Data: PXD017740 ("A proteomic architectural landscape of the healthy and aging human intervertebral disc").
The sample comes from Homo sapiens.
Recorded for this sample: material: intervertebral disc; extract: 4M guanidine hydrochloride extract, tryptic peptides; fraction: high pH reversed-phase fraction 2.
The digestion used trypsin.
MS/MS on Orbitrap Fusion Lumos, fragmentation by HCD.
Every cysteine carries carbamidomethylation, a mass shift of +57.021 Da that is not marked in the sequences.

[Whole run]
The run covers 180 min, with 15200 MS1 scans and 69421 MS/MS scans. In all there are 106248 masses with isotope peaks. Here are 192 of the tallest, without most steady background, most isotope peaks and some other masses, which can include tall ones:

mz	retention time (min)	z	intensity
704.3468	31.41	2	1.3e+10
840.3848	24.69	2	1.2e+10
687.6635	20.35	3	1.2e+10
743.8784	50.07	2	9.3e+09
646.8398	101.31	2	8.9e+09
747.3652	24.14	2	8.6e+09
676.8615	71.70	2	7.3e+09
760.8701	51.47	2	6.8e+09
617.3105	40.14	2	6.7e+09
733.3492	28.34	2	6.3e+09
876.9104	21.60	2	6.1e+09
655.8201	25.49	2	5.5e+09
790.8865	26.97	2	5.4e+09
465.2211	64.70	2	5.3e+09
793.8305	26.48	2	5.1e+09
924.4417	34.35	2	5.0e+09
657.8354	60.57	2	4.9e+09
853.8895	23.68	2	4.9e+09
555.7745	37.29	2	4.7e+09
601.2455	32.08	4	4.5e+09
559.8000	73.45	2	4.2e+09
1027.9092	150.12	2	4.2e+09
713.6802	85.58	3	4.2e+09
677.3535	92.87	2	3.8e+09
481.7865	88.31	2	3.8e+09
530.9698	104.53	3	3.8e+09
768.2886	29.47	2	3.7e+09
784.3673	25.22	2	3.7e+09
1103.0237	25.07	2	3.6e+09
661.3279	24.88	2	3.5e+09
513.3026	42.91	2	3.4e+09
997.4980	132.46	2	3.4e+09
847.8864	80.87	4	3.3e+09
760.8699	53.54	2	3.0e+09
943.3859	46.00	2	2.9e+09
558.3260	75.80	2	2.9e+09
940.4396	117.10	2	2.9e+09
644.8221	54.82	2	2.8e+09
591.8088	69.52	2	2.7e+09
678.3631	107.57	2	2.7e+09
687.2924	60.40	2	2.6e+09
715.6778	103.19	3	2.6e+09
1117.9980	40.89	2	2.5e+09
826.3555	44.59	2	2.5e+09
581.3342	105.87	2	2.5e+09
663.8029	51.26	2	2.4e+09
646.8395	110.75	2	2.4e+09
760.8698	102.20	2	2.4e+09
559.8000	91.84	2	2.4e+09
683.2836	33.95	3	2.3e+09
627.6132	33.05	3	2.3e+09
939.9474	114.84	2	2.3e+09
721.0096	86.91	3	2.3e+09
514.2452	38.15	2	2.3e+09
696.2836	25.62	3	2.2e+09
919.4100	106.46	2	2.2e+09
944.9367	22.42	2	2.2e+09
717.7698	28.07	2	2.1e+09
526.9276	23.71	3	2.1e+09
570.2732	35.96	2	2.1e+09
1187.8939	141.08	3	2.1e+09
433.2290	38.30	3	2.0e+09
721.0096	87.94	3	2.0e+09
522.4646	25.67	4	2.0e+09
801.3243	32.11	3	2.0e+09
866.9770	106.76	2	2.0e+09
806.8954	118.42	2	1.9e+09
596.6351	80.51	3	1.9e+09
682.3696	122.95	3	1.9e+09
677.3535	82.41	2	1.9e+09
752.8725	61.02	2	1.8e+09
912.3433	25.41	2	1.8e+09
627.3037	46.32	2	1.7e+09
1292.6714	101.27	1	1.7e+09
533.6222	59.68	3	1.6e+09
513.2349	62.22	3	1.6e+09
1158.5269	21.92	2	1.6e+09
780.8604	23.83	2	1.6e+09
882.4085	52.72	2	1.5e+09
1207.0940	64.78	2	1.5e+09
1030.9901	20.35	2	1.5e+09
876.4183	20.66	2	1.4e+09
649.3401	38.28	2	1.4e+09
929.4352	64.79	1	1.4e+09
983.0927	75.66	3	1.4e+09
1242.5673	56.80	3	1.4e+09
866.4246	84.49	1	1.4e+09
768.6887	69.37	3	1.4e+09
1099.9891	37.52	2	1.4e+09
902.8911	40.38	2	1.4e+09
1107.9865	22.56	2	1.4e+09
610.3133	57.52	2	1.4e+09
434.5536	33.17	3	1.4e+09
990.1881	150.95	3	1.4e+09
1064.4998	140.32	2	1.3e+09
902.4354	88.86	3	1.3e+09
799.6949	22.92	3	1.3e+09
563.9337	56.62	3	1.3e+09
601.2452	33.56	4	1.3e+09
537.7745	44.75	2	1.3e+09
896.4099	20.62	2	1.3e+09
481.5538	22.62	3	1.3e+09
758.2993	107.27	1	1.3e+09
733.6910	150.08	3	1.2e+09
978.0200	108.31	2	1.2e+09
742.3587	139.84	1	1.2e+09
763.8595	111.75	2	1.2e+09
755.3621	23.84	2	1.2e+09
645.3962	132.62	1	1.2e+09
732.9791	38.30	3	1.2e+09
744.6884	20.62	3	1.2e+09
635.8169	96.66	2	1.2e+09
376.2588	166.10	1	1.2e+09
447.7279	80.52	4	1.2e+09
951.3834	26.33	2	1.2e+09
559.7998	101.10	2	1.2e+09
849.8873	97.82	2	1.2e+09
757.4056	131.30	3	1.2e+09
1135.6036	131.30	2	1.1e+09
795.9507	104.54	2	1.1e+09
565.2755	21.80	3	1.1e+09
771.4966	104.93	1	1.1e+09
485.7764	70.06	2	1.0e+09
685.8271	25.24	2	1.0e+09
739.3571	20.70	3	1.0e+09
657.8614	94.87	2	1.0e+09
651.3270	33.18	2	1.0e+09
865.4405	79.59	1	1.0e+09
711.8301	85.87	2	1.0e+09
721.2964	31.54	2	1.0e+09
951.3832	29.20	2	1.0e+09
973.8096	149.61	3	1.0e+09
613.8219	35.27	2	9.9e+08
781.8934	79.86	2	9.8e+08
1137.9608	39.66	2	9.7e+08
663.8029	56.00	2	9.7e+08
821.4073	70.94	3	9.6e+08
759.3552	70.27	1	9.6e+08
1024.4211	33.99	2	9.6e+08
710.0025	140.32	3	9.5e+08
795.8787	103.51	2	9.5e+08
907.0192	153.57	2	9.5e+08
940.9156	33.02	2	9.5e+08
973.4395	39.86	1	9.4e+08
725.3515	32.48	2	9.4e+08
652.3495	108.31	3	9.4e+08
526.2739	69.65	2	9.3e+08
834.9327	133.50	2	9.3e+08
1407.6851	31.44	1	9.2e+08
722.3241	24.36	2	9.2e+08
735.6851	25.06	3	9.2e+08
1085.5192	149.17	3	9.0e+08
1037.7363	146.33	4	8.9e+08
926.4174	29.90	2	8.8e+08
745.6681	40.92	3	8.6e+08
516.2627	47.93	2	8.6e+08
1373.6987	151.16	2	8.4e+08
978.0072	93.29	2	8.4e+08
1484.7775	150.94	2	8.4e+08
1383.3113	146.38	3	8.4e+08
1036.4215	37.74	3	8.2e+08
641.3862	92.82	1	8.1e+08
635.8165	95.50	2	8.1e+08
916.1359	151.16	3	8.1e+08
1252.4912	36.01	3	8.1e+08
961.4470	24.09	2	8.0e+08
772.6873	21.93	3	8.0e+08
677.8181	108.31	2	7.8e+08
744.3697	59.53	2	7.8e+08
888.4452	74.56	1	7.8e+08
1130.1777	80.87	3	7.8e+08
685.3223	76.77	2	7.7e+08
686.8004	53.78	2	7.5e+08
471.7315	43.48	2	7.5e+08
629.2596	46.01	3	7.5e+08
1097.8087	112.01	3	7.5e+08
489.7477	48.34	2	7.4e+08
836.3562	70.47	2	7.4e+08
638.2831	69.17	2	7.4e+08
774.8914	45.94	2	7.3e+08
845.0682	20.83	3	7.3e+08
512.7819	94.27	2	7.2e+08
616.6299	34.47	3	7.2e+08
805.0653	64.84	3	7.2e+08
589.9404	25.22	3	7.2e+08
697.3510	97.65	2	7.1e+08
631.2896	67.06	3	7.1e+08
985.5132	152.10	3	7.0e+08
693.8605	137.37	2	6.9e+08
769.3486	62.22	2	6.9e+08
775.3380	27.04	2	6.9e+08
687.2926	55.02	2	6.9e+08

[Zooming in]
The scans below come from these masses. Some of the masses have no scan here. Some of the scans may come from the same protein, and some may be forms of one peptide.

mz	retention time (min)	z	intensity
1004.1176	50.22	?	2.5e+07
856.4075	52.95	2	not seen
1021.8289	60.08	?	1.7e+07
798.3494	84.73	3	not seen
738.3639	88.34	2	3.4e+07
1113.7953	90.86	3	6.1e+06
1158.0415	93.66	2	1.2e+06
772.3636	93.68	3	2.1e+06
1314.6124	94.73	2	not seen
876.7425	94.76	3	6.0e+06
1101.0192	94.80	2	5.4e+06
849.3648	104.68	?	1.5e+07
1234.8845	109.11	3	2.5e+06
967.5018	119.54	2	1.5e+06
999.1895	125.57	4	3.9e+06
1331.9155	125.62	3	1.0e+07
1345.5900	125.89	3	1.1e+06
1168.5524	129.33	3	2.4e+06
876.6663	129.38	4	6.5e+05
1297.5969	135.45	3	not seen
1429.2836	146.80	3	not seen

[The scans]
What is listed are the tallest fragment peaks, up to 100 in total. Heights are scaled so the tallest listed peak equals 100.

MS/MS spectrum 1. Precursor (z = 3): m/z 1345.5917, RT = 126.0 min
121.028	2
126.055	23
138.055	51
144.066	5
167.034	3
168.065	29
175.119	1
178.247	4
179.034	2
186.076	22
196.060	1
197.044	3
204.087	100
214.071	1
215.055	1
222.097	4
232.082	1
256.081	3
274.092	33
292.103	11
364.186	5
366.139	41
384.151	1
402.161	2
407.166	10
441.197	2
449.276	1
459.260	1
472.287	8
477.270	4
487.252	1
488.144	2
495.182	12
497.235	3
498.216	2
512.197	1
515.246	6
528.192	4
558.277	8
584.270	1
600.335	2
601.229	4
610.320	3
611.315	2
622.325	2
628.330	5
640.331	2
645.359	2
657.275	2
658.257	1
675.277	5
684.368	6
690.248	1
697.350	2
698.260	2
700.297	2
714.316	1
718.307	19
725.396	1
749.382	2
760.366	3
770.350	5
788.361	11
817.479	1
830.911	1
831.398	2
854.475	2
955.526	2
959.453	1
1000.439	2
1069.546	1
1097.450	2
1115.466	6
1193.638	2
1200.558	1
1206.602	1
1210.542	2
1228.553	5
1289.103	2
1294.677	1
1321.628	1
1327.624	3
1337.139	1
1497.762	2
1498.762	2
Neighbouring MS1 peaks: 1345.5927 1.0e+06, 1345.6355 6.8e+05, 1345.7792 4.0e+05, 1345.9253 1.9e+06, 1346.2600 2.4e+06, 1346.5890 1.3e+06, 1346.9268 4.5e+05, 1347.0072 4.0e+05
Rank 1: not identified

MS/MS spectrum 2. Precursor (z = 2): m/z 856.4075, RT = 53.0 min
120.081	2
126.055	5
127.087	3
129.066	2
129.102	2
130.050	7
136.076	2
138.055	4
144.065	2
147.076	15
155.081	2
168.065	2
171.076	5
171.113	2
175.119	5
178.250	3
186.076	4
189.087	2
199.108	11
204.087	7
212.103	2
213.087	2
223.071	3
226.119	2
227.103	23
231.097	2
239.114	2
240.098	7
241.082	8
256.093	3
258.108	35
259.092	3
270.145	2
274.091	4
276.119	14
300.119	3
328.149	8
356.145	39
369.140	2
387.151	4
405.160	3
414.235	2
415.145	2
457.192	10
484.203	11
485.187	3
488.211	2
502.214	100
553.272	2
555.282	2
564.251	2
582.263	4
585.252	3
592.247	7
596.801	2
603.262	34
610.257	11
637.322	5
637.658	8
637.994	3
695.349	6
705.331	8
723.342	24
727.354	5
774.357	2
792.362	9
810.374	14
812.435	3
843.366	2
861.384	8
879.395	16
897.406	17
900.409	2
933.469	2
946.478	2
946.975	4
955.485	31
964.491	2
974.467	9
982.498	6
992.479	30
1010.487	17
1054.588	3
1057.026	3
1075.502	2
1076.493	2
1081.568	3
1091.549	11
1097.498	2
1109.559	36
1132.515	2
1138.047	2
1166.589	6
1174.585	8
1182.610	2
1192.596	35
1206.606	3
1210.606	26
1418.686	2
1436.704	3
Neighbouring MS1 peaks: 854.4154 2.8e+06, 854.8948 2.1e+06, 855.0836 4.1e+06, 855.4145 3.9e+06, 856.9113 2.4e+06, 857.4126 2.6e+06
Rank 1: EQQSHLSSIVTPEEQ (secure)
From: Aggrecan core protein (ACAN, P16112)
Annotated peaks: y4 502.214; int PEE 356.145; b10 1109.559; b11-H2O 1192.596; b2 258.108; y5 603.262; b9-H2O 992.479; b11 1210.606; b6 723.342; int PE 227.103; b9 1010.487; b8 897.406; b8-H2O 879.395; y1 147.076; y2 276.119; b7 810.374; y4-H2O 484.203; b10-H2O 1091.549; int TP 199.108; b5 610.257; int TPEE 457.192; b7-H2O 792.362; b2-NH3 241.082; b6-H2O 705.331; int TPE 328.149; b5-H2O 592.247; b2-H2O 240.098; y1-NH3 130.050; a6 695.349; a9 982.498; y3-H2O 387.151; a5 582.263; b13 1436.704; a10 1081.568; y5-H2O 585.252; y2-NH3 259.092; y4-NH3 485.187; y3 405.160; int TP-CO 171.113; b11-H2O^2 596.801; b10^2 555.282; b13-H2O 1418.686; b3-NH3 369.140; y1-H2O 129.066; a11 1182.610

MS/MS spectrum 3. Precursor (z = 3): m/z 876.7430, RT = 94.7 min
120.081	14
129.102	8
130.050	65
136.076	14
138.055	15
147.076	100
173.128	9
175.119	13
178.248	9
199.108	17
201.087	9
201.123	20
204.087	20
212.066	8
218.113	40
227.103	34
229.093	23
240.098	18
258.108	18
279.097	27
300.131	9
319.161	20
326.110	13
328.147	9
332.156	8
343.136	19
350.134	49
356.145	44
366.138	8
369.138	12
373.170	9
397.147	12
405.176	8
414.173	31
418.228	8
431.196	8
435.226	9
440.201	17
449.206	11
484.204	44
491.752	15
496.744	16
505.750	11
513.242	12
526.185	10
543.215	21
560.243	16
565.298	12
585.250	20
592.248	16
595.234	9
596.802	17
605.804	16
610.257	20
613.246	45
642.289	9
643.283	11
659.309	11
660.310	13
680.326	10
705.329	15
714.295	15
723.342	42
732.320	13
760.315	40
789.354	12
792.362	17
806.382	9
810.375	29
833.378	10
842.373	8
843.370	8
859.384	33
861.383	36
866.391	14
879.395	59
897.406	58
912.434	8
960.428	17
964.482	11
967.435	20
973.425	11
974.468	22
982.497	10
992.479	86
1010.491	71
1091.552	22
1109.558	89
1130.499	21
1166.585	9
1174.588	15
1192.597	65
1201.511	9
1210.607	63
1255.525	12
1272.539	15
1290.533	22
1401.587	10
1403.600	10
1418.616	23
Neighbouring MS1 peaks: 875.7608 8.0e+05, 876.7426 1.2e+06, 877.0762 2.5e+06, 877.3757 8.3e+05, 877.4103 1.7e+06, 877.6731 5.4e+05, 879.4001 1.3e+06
Compared with scan 2, this peptide measures about 916.41 Da heavier. Shared peaks include that scan's b5, b6, b7, b8, b9, b10, b11 and y1. Moved by the same mass: that scan's y4 to 1418.616 (y12 here).
Rank 1: EQQSHLSSIVTPEEQEFVNNNAQ (secure)
From: Aggrecan core protein (ACAN, P16112)
Annotated peaks: y1 147.076; b10 1109.558; b9-H2O 992.479; b9 1010.491; y1-NH3 130.050; b11-H2O 1192.597; b11 1210.607; b8-H2O 879.395; b8 897.406; int PEEQE 613.246; int PEEQ 484.204; int PEE 356.145; b6 723.342; y2 218.113; int PEEQEF 760.315; int PE 227.103; int NNNA 414.173; b7 810.375; y12 1418.616; int NN 229.093; b10-H2O 1091.552; y5-NH3 543.215; int LS 201.123; b5 610.257; int NNN 343.136; b2 258.108; b2-H2O 240.098; b8-H2O^2 440.201; int TP 199.108; b11-H2O^2 596.802; b7-H2O 792.362; b5-H2O 592.248; b11^2 605.804; b9-H2O^2 496.744; y5 560.243; b6-H2O 705.329; imm F 120.081; y7-NH3 789.354; b3-NH3 369.138; b9^2 505.750; y6 659.309; b8^2 449.206; y12-NH3 1401.587; a9 982.497; int LS-CO 173.128; int NNA 300.131; y6-NH3 642.289; y7 806.382; y2-NH3 201.087; int QEF 405.176; y3 332.156

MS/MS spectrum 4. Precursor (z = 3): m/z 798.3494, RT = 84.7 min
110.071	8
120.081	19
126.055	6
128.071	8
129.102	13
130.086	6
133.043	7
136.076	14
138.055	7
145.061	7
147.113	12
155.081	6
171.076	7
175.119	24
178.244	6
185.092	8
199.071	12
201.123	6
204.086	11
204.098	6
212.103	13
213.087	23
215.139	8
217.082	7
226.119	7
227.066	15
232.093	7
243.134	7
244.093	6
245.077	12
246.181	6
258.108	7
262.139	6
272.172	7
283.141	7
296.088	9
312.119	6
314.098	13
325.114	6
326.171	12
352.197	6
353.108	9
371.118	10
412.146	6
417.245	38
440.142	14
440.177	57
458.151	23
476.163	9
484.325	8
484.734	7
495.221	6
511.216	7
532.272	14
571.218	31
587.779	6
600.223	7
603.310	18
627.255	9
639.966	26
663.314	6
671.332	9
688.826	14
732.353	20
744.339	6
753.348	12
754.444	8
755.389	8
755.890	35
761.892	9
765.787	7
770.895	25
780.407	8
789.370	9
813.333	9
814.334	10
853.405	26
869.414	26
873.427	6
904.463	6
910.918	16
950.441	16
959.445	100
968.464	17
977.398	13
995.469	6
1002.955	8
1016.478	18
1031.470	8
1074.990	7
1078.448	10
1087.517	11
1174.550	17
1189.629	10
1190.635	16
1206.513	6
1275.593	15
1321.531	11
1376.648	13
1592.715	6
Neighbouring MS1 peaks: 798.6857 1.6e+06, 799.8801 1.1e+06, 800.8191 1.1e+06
Rank 1: EDSGSPDLSETTSAFHEAN(deam)LER (secure)
From: Aggrecan core protein (ACAN, P16112)
Annotated peaks: y17^2 959.445; y3 417.245; y7 869.414; y15^2 853.405; y1 175.119; b5-H2O 458.151; int PD 213.087; y6 732.353; imm F 120.081; y5 603.310; y8 1016.478; y10 1174.550; y17-H2O^2 950.441; y16^2 910.918; y11 1275.593; b2-H2O 227.066; y4 532.272; y12^2 688.826; y12 1376.648; b3-H2O 314.098; y13^2 753.348; b2 245.077; int PDL 326.171; y9 1087.517; b4-H2O 371.118; b5 476.163; y19^2 1031.470; int SP 185.092; imm H 110.071; y18^2 1002.955; int LE-CO 215.139; y20^2 1074.990; int SG 145.061; a2 217.082; int SGS 232.093; int LE 243.134; int LS 201.123; y14 1592.715; y10^2 587.779; y13-H2O^2 744.339

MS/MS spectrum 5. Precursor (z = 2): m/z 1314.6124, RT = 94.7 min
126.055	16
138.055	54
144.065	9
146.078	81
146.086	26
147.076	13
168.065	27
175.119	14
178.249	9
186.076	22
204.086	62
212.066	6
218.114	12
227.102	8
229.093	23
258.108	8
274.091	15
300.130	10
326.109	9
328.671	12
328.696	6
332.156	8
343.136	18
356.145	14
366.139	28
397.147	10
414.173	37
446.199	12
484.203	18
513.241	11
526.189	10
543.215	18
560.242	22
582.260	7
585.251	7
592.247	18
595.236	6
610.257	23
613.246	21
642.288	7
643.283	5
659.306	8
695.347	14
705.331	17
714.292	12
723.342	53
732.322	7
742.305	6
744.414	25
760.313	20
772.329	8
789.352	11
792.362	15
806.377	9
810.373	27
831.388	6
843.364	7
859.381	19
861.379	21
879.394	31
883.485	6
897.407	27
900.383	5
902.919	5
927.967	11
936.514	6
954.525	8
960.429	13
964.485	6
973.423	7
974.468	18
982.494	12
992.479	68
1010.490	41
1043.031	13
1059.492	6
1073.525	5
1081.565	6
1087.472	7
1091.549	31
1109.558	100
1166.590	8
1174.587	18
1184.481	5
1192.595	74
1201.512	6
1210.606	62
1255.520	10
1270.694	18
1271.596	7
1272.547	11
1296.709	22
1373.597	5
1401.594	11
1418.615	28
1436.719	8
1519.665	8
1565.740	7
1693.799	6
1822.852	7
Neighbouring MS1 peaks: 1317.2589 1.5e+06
The same neutral mass as scan 3, in a different charge state and at about the same time. The peaks in common include that scan's b11, y1, y2, y3, y5, y6, y7 and y12.
Rank 1: EQQSHLSSIVTPEEQEFVNNNAQ (secure)
From: Aggrecan core protein (ACAN, P16112)
Annotated peaks: b10 1109.558; b11-H2O 1192.595; b9-H2O 992.479; b11 1210.606; b6 723.342; b9 1010.490; int NNNA 414.173; b10-H2O 1091.549; b8-H2O 879.394; y12 1418.615; b7 810.373; b8 897.407; int NN 229.093; b5 610.257; y5 560.242; int PEEQE 613.246; int PEEQEF 760.313; y5-NH3 543.215; int NNN 343.136; b5-H2O 592.247; int PEEQ 484.203; b6-H2O 705.331; b7-H2O 792.362; int PEE 356.145; a6 695.347; y1 147.076; y2 218.114; a9 982.494; y4 446.199; y12-NH3 1401.594; y7-NH3 789.352; int NNA 300.130; y7 806.377; y3 332.156; y13 1519.665; int PE 227.102; b2 258.108; y6 659.306; b14 1565.740; a5 582.260; b16 1822.852; y6-NH3 642.288; b15 1693.799; a10 1081.565; b16-H2O^2 902.919

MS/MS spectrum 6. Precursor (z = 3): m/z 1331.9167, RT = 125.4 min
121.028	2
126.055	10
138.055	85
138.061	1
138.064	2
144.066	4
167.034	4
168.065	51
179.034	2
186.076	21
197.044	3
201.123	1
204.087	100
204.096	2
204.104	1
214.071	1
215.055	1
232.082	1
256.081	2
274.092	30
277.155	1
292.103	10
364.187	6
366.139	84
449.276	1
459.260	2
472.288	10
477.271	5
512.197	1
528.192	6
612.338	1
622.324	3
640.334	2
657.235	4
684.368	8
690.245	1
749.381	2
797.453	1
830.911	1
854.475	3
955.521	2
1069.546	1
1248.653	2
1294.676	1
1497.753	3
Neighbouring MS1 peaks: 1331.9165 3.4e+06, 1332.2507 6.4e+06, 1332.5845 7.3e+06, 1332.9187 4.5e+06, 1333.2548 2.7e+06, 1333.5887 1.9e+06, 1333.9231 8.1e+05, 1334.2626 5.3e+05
Rank 1: unassigned

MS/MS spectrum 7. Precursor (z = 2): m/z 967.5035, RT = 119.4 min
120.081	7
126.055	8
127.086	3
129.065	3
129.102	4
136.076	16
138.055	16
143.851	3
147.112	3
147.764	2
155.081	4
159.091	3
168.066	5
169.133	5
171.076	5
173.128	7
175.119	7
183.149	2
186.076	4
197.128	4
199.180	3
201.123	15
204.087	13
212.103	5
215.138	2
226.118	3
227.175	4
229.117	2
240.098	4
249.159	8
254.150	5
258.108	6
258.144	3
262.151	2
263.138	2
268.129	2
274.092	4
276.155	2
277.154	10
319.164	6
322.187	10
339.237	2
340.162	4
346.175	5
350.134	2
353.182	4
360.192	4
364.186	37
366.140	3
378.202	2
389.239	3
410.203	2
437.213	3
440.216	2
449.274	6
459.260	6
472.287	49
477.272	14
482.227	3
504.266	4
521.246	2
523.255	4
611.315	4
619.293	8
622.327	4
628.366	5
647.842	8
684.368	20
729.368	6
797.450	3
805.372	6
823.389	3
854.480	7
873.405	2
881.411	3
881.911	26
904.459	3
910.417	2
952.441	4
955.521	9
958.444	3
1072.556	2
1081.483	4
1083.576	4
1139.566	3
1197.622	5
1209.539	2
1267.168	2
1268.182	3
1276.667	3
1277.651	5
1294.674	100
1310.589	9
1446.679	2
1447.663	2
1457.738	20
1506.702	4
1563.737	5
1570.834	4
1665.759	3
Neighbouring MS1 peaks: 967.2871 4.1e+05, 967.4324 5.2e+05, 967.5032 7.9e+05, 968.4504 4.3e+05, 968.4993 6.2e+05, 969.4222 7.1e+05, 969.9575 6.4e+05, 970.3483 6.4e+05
Rank 1: TVYLYPNQTGLPDPLSR (secure)
From: Aggrecan core protein (ACAN, P16112)
Annotated peaks: y12 1294.674; y4 472.287; b3 364.186; y6 684.368; y13 1457.738; imm Y 136.076; b2 201.123; b4 477.272; int YL 277.154; y9 955.521; y12^2 647.842; int YL-CO 249.159; y8 854.480; a2 173.128; y1 175.119; b4-H2O 459.260; y13^2 729.368; a4 449.274; y11 1197.622; y12-NH3 1277.651; int PN 212.103; b3-H2O 346.175; y10 1083.576; int PNQ 340.162; y14 1570.834; int PNQTGL 611.315; b5-H2O 622.327; y12-H2O 1276.667; y7 797.450; int VY 263.138; int YLY 440.216; y2 262.151

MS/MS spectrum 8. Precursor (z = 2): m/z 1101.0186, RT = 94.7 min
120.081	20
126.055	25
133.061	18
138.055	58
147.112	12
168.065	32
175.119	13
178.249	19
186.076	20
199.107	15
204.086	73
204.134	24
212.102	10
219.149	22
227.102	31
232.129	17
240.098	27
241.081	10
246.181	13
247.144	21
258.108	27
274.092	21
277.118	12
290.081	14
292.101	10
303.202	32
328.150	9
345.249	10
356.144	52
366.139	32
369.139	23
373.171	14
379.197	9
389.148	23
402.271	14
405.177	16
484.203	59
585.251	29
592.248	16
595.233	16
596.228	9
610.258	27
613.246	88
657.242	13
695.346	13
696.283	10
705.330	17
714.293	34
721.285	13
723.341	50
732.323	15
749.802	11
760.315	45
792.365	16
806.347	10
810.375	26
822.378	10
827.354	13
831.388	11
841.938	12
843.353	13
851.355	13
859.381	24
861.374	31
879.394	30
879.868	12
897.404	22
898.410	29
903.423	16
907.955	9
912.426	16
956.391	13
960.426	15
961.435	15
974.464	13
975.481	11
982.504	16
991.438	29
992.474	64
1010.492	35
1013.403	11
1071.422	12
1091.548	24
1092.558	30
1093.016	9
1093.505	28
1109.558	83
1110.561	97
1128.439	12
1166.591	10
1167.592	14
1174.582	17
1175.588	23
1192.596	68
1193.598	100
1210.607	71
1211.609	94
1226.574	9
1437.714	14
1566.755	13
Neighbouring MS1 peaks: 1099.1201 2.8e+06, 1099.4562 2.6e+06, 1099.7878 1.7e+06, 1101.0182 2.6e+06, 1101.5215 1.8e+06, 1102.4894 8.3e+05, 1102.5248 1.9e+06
Relative to scan 3, this peptide measures about 427.18 Da lighter. The peaks in common include scan 3's b2, b5, b6, b7, b8, b9, b10 and b11. Moved by the same mass: that scan's y5 to 133.061 (y1 here), y6 to 232.129 (y2 here), y7 to 379.197 (y3 here), y12 to 991.438 (y8 here).
Rank 1: EQQSHLSSIVTPEEQEFVN (secure)
From: Aggrecan core protein (ACAN, P16112)
Annotated peaks: b10 13C 1110.561; b11 13C 1211.609; int PEEQE 613.246; b10 1109.558; b11 1210.607; b11-H2O 1192.596; b9-H2O 992.474; int PEEQ 484.203; int PEE 356.144; b6 723.341; int PEEQEF 760.315; b9 1010.492; b10-H2O 13C 1092.558; b8-H2O 879.394; y8 991.438; b2 258.108; b5 610.258; b2-H2O 240.098; b7 810.375; b10-H2O 1091.548; b3-NH3 369.139; b8 897.404; imm F 120.081; y1 133.061; b6-H2O 705.330; y2 232.129; int QEF 405.177; b5-H2O 592.248; b7-H2O 792.365; a6 695.346; b2-NH3 241.081; y3 379.197; int TPE 328.150

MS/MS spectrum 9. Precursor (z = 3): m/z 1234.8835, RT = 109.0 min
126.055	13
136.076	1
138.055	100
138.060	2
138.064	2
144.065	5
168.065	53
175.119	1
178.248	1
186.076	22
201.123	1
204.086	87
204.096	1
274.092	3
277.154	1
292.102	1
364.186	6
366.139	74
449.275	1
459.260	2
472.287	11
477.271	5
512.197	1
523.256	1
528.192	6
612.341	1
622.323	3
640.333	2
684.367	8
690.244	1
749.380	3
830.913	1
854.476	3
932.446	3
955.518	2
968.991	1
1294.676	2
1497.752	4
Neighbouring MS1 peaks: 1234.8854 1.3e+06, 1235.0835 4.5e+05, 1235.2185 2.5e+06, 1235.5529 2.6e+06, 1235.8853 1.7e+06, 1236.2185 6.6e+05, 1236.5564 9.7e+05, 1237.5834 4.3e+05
Rank 1: unassigned

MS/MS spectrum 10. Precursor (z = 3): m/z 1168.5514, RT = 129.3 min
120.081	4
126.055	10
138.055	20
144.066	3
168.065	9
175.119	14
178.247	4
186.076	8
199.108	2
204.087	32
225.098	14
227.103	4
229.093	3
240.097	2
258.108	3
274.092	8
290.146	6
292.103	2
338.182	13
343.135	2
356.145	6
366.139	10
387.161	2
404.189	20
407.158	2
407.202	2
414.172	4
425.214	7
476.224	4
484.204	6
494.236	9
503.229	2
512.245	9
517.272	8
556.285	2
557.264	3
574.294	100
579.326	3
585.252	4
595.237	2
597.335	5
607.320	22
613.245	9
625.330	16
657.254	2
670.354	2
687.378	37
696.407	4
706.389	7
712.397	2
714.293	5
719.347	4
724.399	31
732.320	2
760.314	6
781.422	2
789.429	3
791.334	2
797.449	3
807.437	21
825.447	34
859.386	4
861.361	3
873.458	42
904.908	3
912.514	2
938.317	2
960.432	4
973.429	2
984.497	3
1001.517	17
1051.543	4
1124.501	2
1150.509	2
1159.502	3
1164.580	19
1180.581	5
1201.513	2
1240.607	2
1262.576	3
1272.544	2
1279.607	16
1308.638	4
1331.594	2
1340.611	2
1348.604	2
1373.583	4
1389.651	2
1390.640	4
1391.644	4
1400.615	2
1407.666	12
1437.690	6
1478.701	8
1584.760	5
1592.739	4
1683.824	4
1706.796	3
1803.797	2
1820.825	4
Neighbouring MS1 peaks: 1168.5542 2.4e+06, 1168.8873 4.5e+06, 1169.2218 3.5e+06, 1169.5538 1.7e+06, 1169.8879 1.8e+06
Rank 1: SHLSSIVTPEEQEFVNNNAQDYQWIGLNDR (secure)
From: Aggrecan core protein (ACAN, P16112)
Annotated peaks: y5 574.294; y7 873.458; y6 687.378; b8 825.447; b7 724.399; b6-H2O 607.320; b8-H2O 807.437; y3 404.189; y9 1164.580; y8 1001.517; b6 625.330; y10 1279.607; b2 225.098; y1 175.119; b3 338.182; y11 1407.666; int PEEQE 613.245; b5-H2O 494.236; b5 512.245; y12 1478.701; y4 517.272; b4 425.214; b7-H2O 706.389; int PEEQEF 760.314; y2 290.146; b13 1437.690; int PEEQ 484.204; int PEE 356.145; b11 1180.581; a6 597.335; b14 1584.760; y15 1820.825; b15 1683.824; b10 1051.543; b13^2 719.347; imm F 120.081; int PE 227.103; y13 1592.739; int NNNA 414.172; y23^2 1390.640; b12 1308.638; a7 696.407; int NN 229.093; y8-NH3 984.497; y5-NH3 557.264; y14 1706.796; a8 797.449; y10-NH3 1262.576; int EQ 258.108; y22-NH3^2 1331.594; b4-H2O 407.202; int QDY 407.158; y3-NH3 387.161; int NNN 343.135; b24-NH3^2 1400.615; y11-H2O 1389.651; y5-H2O 556.285; int TP 199.108; y6-NH3 670.354; int EQ-H2O 240.097; y15-NH3 1803.797

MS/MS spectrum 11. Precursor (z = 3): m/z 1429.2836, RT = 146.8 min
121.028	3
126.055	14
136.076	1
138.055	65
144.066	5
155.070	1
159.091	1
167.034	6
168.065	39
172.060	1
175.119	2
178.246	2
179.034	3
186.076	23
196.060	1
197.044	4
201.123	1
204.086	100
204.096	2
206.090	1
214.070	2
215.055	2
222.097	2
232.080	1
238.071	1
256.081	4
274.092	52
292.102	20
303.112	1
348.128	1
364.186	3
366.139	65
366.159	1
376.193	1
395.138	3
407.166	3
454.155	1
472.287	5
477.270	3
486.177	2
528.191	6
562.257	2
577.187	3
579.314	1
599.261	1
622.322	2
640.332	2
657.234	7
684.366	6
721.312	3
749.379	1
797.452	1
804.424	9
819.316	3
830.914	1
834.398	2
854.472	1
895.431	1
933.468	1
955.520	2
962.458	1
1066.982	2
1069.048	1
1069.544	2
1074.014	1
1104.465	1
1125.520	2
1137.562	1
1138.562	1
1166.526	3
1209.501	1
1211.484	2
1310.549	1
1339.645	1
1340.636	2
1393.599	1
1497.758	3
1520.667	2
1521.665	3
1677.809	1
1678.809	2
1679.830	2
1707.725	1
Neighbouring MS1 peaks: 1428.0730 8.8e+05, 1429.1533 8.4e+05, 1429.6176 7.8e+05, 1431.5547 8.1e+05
Rank 1: unassigned

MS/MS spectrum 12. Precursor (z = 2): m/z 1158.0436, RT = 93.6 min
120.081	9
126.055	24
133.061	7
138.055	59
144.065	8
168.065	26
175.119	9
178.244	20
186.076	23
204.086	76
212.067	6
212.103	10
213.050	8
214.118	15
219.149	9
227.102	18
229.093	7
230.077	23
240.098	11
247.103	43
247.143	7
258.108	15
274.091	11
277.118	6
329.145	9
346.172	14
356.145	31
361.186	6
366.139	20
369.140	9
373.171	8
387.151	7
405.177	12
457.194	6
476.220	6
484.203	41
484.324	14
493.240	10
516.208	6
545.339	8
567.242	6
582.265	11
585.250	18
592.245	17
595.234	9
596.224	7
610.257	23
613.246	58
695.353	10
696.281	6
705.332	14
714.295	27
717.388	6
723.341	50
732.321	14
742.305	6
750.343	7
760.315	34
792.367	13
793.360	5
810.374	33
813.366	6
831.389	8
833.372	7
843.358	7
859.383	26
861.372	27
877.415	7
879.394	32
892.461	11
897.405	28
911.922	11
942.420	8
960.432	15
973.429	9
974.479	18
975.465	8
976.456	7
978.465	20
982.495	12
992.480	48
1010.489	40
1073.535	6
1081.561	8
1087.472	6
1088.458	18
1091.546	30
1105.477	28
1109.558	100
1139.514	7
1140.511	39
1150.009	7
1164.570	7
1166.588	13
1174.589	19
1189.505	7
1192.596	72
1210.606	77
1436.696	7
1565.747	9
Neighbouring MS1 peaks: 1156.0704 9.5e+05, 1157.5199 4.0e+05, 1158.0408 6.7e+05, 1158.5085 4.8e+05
Compared with scan 8, this peptide measures about 114.05 Da heavier. Shared peaks include scan 8's b5, b6, b7, b8, b9, b10, b11 and y1. Shifted by that mass: scan 8's y2 to 346.172 (y3 here), y3 to 493.240 (y4 here), y8 to 1105.477 (y9 here).
Rank 1: EQQSHLSSIVTPEEQEFVNN (secure)
From: Aggrecan core protein (ACAN, P16112)
Annotated peaks: b10 1109.558; b11 1210.606; b11-H2O 1192.596; int PEEQE 613.246; b6 723.341; b9-H2O 992.480; y2 247.103; int PEEQ 484.203; b9 1010.489; int PEEQEF 760.315; b7 810.374; int PEE 356.145; b10-H2O 1091.546; y9 1105.477; b8 897.405; y7-H2O 861.372; b5 610.257; y2-NH3 230.077; y9-NH3 1088.458; int PE 227.102; b5-H2O 592.245; int VN 214.118; b2 258.108; b6-H2O 705.332; y3 346.172; b7-H2O 792.367; a9 982.495; int QEF 405.177; b16^2 911.922; b2-H2O 240.098; a5 582.265; y4 493.240; b3-NH3 369.140; int FV-CO 219.149; b14 1565.747; y3-NH3 329.145; imm F 120.081; a10 1081.561; y10-NH3 1189.505; int FV 247.143; y6 750.343; int EEQ 387.151; b13 1436.696; b17-H2O^2 976.456; y2-H2O 229.093; y1 133.061; y9-H2O 1087.472; int FVN 361.186; int EF 277.118; int TPEE 457.194

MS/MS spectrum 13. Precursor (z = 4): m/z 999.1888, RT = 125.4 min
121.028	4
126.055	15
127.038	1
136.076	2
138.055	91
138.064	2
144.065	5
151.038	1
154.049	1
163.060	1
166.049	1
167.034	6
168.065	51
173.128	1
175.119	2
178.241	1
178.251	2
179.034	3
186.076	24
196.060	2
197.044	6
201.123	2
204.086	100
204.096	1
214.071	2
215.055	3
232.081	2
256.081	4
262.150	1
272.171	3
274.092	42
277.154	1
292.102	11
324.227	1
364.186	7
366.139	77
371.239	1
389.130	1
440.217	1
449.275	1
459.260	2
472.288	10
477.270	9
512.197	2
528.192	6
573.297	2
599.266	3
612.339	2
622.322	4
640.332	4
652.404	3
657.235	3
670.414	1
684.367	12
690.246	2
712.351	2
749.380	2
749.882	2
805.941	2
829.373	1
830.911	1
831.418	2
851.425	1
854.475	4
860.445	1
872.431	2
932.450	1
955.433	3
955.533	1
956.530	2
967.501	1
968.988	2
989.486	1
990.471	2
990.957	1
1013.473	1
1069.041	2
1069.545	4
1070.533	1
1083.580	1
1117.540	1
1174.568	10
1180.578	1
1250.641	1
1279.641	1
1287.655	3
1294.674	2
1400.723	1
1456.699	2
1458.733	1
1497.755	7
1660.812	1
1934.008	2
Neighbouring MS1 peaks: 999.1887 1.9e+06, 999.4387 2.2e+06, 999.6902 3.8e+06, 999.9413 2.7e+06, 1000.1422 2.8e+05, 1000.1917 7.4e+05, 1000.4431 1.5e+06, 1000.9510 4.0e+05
Rank 1: TVYLYPN(HexNAc4Hex5Fuc1NeuAc1)QTGLPDPLSR (probable)
From: Aggrecan core protein (ACAN, P16112)
Annotated peaks: HexNAc 204.086; HexNAc fragment 138.055; HexHexNAc 366.139; HexNAc-2H2O 168.065; NeuAc-H2O 274.092; HexNAc-H2O 186.076; y6 684.367; NeuAc 292.102; y4 472.288; b4 477.270; b3 364.186; Hex2HexNAc 528.192; HexNAc fragment 144.065; b5-H2O 622.322; Y1^2 13C 1069.545; y8 854.475; b5 640.332; HexHexNAcNeuAc 657.235; b4-H2O 459.260; imm Y 136.076; y12 1294.674; a5 612.339; y1 175.119; b2 201.123; Y1^2 1069.041; Y0 1934.008; HexHexNAcFuc 512.197; Y0^2 967.501; a4 449.275; int YL 277.154; a2 173.128; y2 262.150; b7 851.425; int YLY 440.217; y10 1083.580; b11 1250.641

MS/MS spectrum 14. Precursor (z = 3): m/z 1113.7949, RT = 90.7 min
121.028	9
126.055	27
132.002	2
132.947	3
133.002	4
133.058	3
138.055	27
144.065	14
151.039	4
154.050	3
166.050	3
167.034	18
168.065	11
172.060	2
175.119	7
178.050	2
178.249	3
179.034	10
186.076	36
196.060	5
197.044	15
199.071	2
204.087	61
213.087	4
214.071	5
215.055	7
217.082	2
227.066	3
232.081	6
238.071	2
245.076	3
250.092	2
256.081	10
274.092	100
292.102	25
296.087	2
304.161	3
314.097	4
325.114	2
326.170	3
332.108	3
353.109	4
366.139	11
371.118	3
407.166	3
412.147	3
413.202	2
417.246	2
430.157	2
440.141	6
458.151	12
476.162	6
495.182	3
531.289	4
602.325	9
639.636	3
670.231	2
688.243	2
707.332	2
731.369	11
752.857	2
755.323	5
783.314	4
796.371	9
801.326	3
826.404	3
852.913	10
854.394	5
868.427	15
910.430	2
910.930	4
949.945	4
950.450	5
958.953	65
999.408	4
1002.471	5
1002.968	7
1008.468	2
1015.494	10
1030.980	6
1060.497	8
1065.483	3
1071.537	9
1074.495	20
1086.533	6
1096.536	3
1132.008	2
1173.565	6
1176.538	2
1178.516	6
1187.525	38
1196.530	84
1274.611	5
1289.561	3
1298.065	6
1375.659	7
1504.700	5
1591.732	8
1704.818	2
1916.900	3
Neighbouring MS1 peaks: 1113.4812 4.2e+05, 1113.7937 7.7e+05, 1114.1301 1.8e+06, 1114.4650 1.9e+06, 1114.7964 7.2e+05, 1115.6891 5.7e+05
Rank 1: EDSGSPDLSETTSAFHEANLER, carrying O-linked sugar of composition HexNAc1Hex1NeuAc2 (+947.323 Da) at an undetermined site (probable)
From: Aggrecan core protein (ACAN, P16112)
Annotated peaks: NeuAc-H2O 274.092; Y0^2 1196.530; y17^2 958.953; HexNAc 204.087; HexNAc-H2O 186.076; HexNAc fragment 138.055; NeuAc 292.102; y20^2 1074.495; y7 868.427; HexNAc fragment 144.065; b5-H2O 458.151; HexHexNAc 366.139; HexNAc-2H2O 168.065; y6 731.369; y8 1015.494; y15^2 852.913; y5 602.325; y14^2 796.371; y14 1591.732; y18^2 13C 1002.968; y1 175.119; y12 1375.659; b5 476.162; y19^2 1030.980; y10 1173.565; y9 1086.533; Y1^2 1298.065; y11 1274.611; y18^2 1002.471; y17-H2O^2 13C 950.450; y13 1504.700; y4 531.289; b3-H2O 314.097; b8-H2O 783.314; int PD 213.087; y17-H2O^2 949.945; y16^2 13C 910.930; b2 245.076; y17 1916.900; b8 801.326; b2-H2O 227.066; b4-H2O 371.118; y20-H2O^2 1065.483; int PDL 326.170; y2 304.161; b3 332.108; y15 1704.818; y3 417.246; b7 688.243; b7-H2O 670.231; a2 217.082; y13^2 752.857; y21^2 1132.008; int SPDL 413.202; y16^2 910.430

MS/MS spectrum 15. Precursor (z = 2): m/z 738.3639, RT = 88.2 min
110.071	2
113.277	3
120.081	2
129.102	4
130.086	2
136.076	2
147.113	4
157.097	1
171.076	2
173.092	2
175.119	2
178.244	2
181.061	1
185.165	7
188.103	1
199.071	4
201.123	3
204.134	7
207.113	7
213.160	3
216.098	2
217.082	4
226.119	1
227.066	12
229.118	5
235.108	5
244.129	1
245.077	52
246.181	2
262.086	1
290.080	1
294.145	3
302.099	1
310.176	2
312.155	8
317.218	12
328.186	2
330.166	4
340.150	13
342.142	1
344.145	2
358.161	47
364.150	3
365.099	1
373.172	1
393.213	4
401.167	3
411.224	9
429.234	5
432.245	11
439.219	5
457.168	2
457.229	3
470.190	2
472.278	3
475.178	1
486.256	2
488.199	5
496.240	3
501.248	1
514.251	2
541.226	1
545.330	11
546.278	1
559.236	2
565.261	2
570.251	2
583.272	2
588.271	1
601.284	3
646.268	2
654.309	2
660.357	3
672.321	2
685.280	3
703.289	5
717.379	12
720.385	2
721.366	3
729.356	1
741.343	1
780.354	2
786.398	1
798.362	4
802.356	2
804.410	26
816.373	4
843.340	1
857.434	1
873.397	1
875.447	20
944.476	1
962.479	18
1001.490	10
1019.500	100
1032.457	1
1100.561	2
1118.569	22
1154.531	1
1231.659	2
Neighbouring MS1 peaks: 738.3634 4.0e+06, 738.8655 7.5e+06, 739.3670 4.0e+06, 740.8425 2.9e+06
Rank 1: EDLVGSASGDLDLGK (secure)
From: Aggrecan core protein (ACAN, P16112)
Annotated peaks: y11 1019.500; b2 245.077; b3 358.161; y8 804.410; y12 1118.569; y9 875.447; y10 962.479; b3-H2O 340.150; y7 717.379; y3 317.218; b2-H2O 227.066; y4 432.245; y5 545.330; y11-H2O 1001.490; y2 204.134; int LV-CO 185.165; a4 429.234; int DL 229.118; b4-H2O 439.219; a3 330.166; a2 217.082; y1-H2O 129.102; b9-H2O 798.362; b9 816.373; y1 147.113; int DL-CO 201.123; int GDLD 401.167; b4 457.229; b5-H2O 496.240; y6 660.357; b6 601.284; int LV 213.160; y12-H2O 1100.561; a5 486.256; int DLV 328.186; b6-H2O 583.272; b7 672.321; b5 514.251; y1-NH3 130.086; int GSA 216.098; y13 1231.659; int DLD 344.145; b7-H2O 654.309; int SGDL 373.172; y8-H2O 786.398; y10-H2O 944.476; int VGS 244.129; int VG 157.097; b8-H2O 741.343; y11-H2O^2 501.248; int VGS-H2O 226.119; y9-H2O 857.434; parent-H2O^2 729.356

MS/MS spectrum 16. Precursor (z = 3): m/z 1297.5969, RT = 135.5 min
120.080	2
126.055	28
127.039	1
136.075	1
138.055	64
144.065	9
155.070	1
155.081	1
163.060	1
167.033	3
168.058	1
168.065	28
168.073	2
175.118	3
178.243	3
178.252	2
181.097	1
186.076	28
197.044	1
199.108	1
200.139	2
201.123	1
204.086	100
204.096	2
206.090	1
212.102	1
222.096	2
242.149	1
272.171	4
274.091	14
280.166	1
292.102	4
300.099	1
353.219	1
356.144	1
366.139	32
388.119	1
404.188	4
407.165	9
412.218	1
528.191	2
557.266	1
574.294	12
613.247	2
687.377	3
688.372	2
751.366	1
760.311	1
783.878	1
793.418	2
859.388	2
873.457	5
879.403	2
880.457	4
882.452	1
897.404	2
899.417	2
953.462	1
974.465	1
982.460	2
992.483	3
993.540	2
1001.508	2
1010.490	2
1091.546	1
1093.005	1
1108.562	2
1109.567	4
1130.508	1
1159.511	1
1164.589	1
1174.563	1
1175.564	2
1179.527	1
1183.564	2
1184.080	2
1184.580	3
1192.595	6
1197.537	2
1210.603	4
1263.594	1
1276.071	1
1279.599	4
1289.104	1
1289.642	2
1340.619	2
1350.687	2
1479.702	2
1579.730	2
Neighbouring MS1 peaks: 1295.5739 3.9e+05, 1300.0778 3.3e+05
Rank 1: EQQSHLSSIVTPEEQEFVNNNAQ(deam)DYQWIGLNDR picked at isotope +1 (outside chance) or EQQSHLSSIVTPEEQEFVN(deam)NNAQ(deam)DYQWIGLNDR (outside chance) or EQQSHLSSIVTPEEQEFVNNN(deam)AQ(deam)DYQWIGLNDR (outside chance) or EQQSHLSSIVTPEEQEFVNN(deam)NAQ(deam)DYQWIGLNDR (outside chance)
From: Aggrecan core protein (ACAN, P16112), if the peptide is right
Annotated peaks (best match): y5 574.294; b11-H2O 1192.595; y7 873.457; b10 1109.567; y10 1279.599; b11 1210.603; y3 404.188; y6 687.377; y1 175.118; b9-H2O 992.483; b12-H2O 1289.642; b21-NH3^2 1197.537; b9 1010.490; y8 1001.508; y12 1479.702; b8 897.404; imm F 120.080; b8-H2O 879.403; y9 1164.589; imm Y 136.075; b10-H2O 1091.546; y5-NH3 557.266

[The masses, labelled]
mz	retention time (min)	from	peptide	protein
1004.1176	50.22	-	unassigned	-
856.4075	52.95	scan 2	EQQSHLSSIVTPEEQ	ACAN
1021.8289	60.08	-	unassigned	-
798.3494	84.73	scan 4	EDSGSPDLSETTSAFHEAN(deam)LER	ACAN
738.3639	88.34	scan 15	EDLVGSASGDLDLGK	ACAN
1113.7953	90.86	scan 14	EDSGSPDLSETTSAFHEANLER plus O-linked sugar of composition HexNAc1Hex1NeuAc2 (+947.323 Da), site not determined	ACAN
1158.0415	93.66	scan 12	EQQSHLSSIVTPEEQEFVNN	ACAN
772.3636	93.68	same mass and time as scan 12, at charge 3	EQQSHLSSIVTPEEQEFVNN	ACAN
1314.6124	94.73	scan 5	EQQSHLSSIVTPEEQEFVNNNAQ	ACAN
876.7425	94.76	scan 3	EQQSHLSSIVTPEEQEFVNNNAQ	ACAN
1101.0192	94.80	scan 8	EQQSHLSSIVTPEEQEFVN	ACAN
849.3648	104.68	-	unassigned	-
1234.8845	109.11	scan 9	unassigned	-
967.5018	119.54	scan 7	TVYLYPNQTGLPDPLSR	ACAN
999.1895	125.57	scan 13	TVYLYPN(HexNAc4Hex5Fuc1NeuAc1)QTGLPDPLSR	ACAN
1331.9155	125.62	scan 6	unassigned	-
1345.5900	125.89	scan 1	unassigned	-
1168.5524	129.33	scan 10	SHLSSIVTPEEQEFVNNNAQDYQWIGLNDR	ACAN
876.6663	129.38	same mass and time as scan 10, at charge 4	SHLSSIVTPEEQEFVNNNAQDYQWIGLNDR	ACAN
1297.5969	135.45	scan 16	EQQSHLSSIVTPEEQEFVNNNAQ(deam)DYQWIGLNDR picked at isotope +1 (only a guess)	ACAN, if the peptide is right
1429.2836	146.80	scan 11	unassigned	-

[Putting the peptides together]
- Scans 2, 3, 4, 5, 7, 8, 10, 12, 13, 14 and 15: 8 peptides of Aggrecan core protein (ACAN, P16112). These scans cover residues 652-668, 1594-1608, 2122-2143 and 2350-2382 of its 2530 residues. Scan 16 may belong here too.